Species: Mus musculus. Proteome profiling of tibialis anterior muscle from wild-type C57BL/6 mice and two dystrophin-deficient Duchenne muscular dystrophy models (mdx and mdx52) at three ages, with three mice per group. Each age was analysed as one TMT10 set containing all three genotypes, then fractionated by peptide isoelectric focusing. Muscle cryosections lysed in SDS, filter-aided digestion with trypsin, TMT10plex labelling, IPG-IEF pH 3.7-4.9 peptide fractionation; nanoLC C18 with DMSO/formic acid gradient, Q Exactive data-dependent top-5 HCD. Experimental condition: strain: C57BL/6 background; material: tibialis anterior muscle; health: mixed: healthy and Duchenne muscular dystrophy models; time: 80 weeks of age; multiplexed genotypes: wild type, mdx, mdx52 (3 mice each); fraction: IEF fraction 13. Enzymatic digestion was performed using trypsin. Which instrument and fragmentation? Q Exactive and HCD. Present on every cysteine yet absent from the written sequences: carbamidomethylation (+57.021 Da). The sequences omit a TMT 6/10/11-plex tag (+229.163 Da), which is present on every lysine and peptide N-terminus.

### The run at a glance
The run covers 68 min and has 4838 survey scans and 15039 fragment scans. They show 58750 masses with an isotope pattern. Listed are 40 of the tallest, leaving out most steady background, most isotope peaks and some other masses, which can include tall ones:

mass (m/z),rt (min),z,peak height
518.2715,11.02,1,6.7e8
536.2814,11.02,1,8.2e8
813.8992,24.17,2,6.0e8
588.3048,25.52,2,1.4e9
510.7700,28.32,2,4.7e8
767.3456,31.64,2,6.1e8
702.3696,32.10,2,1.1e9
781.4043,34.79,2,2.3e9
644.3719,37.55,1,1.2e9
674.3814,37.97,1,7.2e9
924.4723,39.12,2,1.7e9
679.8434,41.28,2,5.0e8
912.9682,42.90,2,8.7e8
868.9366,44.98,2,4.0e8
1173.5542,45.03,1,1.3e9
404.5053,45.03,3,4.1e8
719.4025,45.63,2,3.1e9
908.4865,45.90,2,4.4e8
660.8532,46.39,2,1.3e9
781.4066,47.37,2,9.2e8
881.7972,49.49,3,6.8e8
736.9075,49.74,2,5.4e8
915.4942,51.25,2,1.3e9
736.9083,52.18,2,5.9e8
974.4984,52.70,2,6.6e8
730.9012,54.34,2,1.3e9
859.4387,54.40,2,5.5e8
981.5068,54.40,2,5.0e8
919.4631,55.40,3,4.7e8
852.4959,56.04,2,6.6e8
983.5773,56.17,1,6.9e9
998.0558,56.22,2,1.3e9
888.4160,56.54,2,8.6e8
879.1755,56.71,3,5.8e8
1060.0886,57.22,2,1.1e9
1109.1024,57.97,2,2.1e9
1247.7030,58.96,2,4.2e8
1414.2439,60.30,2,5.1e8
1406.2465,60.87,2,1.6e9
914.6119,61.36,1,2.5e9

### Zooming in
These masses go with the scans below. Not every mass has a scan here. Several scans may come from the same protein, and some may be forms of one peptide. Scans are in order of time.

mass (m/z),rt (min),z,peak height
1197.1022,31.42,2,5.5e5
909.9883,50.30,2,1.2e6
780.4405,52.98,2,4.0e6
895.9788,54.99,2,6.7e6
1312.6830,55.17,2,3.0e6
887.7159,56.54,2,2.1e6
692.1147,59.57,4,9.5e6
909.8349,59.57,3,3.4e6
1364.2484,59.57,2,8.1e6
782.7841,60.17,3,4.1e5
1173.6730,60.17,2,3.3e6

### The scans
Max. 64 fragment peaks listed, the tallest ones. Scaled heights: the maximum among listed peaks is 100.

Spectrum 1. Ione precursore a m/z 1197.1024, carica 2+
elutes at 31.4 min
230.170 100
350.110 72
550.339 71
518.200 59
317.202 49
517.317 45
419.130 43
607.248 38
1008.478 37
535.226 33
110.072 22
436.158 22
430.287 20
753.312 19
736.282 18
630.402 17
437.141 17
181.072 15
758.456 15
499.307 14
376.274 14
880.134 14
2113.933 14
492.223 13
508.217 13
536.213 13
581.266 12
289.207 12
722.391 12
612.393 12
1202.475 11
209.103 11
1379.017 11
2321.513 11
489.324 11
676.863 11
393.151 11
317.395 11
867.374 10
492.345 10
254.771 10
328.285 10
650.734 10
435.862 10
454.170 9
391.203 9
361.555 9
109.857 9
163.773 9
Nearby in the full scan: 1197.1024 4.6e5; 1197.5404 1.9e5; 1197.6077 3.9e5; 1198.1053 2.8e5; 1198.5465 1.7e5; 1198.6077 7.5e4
Suggested sequence: SLSLQQQQQDGDNGDSSK, probability 99%
Peak annotations:
- 230.17: intact tag
- 289.21: a1
- 317.20: b1
- 376.27: y1
- 430.29: b2
- 489.32: a3
- 499.31: b3-18
- 517.32: b3
- 550.34: y3
- 612.39: b4-18
- 630.40: b4
- 722.39: y5
- 758.46: b5
- 1008.48: y8

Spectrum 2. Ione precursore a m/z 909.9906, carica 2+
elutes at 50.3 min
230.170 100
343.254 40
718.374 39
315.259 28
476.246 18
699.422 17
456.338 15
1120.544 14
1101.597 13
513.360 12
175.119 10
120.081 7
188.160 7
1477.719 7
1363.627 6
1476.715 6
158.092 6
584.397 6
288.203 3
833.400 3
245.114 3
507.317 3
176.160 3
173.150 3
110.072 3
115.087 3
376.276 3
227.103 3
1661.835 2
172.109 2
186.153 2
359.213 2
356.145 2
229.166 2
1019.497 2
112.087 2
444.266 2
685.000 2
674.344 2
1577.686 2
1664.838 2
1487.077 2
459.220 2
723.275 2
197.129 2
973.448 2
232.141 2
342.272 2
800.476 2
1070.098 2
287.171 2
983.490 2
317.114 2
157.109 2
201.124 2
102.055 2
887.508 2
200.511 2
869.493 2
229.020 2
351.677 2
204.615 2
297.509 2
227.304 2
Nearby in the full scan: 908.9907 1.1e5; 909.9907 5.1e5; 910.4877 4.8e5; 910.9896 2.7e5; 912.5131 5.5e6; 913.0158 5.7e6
Suggested sequence: ILGADTSVDLEE[Methyl]TGR, probability 85%
Peak annotations:
- 102.06: immonium E
- 112.09: immonium R-17
- 157.11: y1-18
- 158.09: y1-17
- 175.12: y1
- 227.10: internal-E[Methyl]T-18
- 230.17: intact tag
- 232.14: y2
- 245.11: internal-E[Methyl]T
- 315.26: a1
- 343.25: b1
- 456.34: b2
- 459.22: y4-17
- 476.25: y4
- 513.36: b3
- 584.40: b4
- 699.42: b5
- 718.37: y6
- 800.48: b6
- 833.40: y7
- 869.49: b7-18
- 887.51: b7
- 1019.50: y9
- 1101.60: b9
- 1120.54: y10
- 1363.63: y13
- 1476.72: y14
- 1477.72: y14 M+1

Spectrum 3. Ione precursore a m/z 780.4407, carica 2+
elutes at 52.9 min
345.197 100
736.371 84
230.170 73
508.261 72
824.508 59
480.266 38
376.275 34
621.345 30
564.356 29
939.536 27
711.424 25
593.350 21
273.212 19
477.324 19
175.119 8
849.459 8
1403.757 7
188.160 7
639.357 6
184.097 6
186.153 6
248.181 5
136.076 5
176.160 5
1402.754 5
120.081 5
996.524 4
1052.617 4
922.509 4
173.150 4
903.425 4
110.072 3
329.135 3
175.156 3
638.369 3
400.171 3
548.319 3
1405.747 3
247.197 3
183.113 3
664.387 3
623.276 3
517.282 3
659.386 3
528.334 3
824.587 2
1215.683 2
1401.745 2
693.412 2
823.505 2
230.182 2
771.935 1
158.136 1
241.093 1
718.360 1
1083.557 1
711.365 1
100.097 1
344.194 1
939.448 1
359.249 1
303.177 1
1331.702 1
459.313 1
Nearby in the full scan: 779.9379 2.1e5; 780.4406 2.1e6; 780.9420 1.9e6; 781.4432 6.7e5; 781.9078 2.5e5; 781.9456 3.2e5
Suggested sequence: DYIN[Deamidated]LFSTK, probability 99%
Peak annotations:
- 120.08: immonium F
- 136.08: immonium Y
- 230.17: intact tag
- 345.20: b1
- 359.25: y1-17
- 376.28: y1
- 459.31: y2-18
- 477.32: y2
- 480.27: a2
- 508.26: b2
- 564.36: y3
- 593.35: a3
- 621.35: b3
- 693.41: y4-18
- 711.42: y4
- 718.36: b4-18
- 736.37: b4
- 824.51: y5
- 849.46: b5
- 922.51: y6-17
- 939.54: y6
- 996.52: b6
- 1052.62: y7
- 1083.56: b7
- 1215.68: y8

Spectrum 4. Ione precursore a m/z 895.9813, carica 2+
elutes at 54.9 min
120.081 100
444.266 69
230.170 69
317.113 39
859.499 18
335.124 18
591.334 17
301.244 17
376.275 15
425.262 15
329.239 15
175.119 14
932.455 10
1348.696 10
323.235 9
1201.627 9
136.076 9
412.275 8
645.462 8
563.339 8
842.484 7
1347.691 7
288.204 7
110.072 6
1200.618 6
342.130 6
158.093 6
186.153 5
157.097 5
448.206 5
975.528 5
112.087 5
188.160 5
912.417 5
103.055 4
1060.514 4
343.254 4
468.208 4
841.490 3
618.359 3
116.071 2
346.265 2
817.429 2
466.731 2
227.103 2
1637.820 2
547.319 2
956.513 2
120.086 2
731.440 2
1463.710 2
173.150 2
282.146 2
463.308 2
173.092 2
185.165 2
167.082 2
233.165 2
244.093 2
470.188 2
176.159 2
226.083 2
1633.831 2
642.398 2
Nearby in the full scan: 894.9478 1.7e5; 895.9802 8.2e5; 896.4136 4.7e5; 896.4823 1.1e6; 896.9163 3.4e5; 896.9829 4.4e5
Suggested sequence: VDFPQ[Deamidated]DQLATLTGR, probability 98%
Peak annotations:
- 112.09: immonium R-17
- 120.08: immonium F
- 158.09: y1-17
- 173.09: internal-AT
- 175.12: y1
- 227.10: internal-PQ[Deamidated]
- 230.17: intact tag
- 244.09: internal-DQ
- 301.24: a1
- 329.24: b1
- 342.13: internal-PQ[Deamidated]D
- 444.27: b2
- 470.19: internal-PQ[Deamidated]DQ
- 547.32: y5
- 563.34: a3
- 591.33: b3
- 618.36: y6
- 731.44: y7
- 817.43: b5
- 841.49: y8-18
- 859.50: y8
- 932.46: b6
- 956.51: y9-18
- 1060.51: b7
- 1200.62: y11
- 1347.69: y12
- 1348.70: y12 M+1

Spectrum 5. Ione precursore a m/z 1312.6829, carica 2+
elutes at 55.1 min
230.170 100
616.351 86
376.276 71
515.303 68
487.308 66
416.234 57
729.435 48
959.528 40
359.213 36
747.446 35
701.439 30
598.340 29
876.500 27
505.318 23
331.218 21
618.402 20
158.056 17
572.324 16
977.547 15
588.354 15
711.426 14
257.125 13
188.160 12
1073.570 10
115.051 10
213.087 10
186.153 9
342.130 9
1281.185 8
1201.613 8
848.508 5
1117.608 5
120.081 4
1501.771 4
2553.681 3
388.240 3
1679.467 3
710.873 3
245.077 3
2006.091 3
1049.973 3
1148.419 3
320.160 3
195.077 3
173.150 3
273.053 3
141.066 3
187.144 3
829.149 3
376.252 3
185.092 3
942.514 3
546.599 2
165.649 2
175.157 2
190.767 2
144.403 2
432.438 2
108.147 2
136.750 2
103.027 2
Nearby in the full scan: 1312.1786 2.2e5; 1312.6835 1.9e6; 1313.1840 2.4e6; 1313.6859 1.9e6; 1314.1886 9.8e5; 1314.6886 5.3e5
Suggested sequence: EGVTIFTM[Oxidation]GIEGANPDELEK, probability 99%
Peak annotations:
- 120.08: immonium F
- 185.09: internal-PD-28
- 213.09: internal-PD
- 230.17: intact tag
- 245.08: internal-DE
- 331.22: a1
- 342.13: internal-PDE
- 359.21: b1
- 376.28: y1
- 388.24: a2
- 416.23: b2
- 487.31: a3
- 505.32: y2
- 515.30: b3
- 588.35: a4
- 598.34: b4-18
- 616.35: b4
- 618.40: y3
- 701.44: a5
- 711.43: b5-18
- 729.44: b5
- 747.45: y4
- 848.51: a6
- 876.50: b6
- 959.53: y6
- 977.55: b7
- 1073.57: y7
- 1117.61: b9-64

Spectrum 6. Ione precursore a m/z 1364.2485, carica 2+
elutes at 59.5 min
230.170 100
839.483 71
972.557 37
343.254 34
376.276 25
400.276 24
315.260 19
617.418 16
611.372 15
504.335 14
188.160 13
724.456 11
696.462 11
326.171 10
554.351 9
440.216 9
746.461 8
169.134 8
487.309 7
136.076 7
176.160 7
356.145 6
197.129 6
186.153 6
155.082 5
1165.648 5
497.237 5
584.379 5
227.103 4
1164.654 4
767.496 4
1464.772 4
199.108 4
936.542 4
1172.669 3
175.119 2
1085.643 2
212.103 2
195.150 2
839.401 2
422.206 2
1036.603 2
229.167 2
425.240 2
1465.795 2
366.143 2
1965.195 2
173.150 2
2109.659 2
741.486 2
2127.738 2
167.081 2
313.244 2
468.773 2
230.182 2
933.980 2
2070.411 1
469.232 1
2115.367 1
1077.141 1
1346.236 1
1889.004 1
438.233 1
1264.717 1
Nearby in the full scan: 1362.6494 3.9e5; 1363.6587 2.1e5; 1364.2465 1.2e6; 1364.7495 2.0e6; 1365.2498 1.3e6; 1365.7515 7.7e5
Suggested sequence: LGPGGLDPVEVYESLPEELQK, probability 99%
Peak annotations:
- 136.08: immonium Y
- 155.08: internal-GP
- 169.13: internal-PV-28
- 197.13: internal-PV
- 199.11: internal-PE-28
- 212.10: internal-GPG
- 227.10: internal-PE
- 230.17: intact tag
- 315.26: a1
- 326.17: internal-LDP
- 343.25: b1
- 356.15: internal-PEE
- 376.28: y1
- 400.28: b2
- 425.24: internal-LDPV
- 440.22: internal-PGGLD
- 469.23: internal-LPEE
- 487.31: y2-17
- 504.34: y2
- 554.35: b4
- 611.37: b5
- 617.42: y3
- 696.46: a6
- 724.46: b6
- 746.46: y4
- 839.48: b7
- 936.54: b8
- 972.56: y6
- 1085.64: y7
- 1164.65: b10
- 1165.65: b10 M+1
- 1172.67: y8
- 1464.77: y10
- 1889.00: y14

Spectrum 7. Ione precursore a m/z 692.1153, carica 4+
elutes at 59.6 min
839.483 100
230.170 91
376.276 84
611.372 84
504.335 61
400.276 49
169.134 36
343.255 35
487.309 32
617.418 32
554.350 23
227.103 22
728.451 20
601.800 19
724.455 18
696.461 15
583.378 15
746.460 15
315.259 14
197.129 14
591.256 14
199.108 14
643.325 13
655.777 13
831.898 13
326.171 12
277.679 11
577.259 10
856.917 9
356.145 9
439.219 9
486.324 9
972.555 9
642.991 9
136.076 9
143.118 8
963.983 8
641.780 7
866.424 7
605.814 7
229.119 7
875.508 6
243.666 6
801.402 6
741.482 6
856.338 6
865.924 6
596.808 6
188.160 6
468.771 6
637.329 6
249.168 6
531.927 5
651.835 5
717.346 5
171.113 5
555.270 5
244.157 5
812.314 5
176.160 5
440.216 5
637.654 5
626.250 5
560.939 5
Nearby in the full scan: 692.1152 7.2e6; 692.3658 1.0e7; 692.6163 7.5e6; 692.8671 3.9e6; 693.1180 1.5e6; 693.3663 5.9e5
Suggested sequence: no confident match

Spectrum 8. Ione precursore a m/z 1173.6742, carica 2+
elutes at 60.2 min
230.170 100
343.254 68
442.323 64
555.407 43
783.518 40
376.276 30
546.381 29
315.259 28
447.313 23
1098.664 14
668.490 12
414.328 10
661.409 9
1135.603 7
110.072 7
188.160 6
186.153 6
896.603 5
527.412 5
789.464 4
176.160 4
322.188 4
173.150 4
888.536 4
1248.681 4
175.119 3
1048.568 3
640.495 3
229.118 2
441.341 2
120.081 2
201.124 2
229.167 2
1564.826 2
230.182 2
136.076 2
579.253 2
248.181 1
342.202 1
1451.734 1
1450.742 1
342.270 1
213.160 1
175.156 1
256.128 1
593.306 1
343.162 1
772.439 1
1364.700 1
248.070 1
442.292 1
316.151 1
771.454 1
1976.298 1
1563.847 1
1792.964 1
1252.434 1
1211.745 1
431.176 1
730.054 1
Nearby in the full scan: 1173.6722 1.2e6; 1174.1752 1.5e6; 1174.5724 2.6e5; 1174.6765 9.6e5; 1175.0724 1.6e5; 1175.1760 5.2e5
Suggested sequence: LVLLDLSDISCVQDVAK, probability 99%
Peak annotations:
- 201.12: internal-LS
- 213.16: internal-VL
- 229.12: internal-LD
- 230.17: intact tag
- 248.07: internal-SC
- 315.26: a1
- 316.15: internal-DLS
- 342.20: internal-LLD
- 343.16: internal-VQD
- 343.25: b1
- 376.28: y1
- 414.33: a2
- 431.18: internal-DLSD
- 442.32: b2
- 447.31: y2
- 527.41: a3
- 546.38: y3
- 555.41: b3
- 640.50: a4
- 661.41: y4
- 668.49: b4
- 771.45: y5-18
- 772.44: y5-17
- 783.52: b5
- 789.46: y5
- 888.54: y6
- 896.60: b6
- 1048.57: y7
- 1098.66: b8
- 1135.60: y8
- 1211.75: b9
- 1248.68: y9
- 1450.74: y11
- 1451.73: y11 M+1

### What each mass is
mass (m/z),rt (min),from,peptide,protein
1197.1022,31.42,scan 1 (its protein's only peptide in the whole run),SLSLQQQQQDGDNGDSSK,Usp47 (rests on one peptide)
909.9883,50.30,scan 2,ILGADTSVDLEE[Methyl]TGR,Atp5f1a
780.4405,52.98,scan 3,DYIN[Deamidated]LFSTK,Ldb3
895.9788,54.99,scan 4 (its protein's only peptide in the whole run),VDFPQ[Deamidated]DQLATLTGR,Mdh2 (rests on one peptide)
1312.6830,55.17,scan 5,EGVTIFTM[Oxidation]GIEGANPDELEK,Col6a6
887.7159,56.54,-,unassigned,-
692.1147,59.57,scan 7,unassigned,-
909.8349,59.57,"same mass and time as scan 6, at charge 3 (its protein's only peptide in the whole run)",LGPGGLDPVEVYESLPEELQK,Cdc37 (rests on one peptide)
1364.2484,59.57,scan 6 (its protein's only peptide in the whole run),LGPGGLDPVEVYESLPEELQK,Cdc37 (rests on one peptide)
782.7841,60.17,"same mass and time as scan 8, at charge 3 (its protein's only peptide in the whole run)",LVLLDLSDISCVQDVAK,Dhrs7c (rests on one peptide)
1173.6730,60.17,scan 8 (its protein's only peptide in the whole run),LVLLDLSDISCVQDVAK,Dhrs7c (rests on one peptide)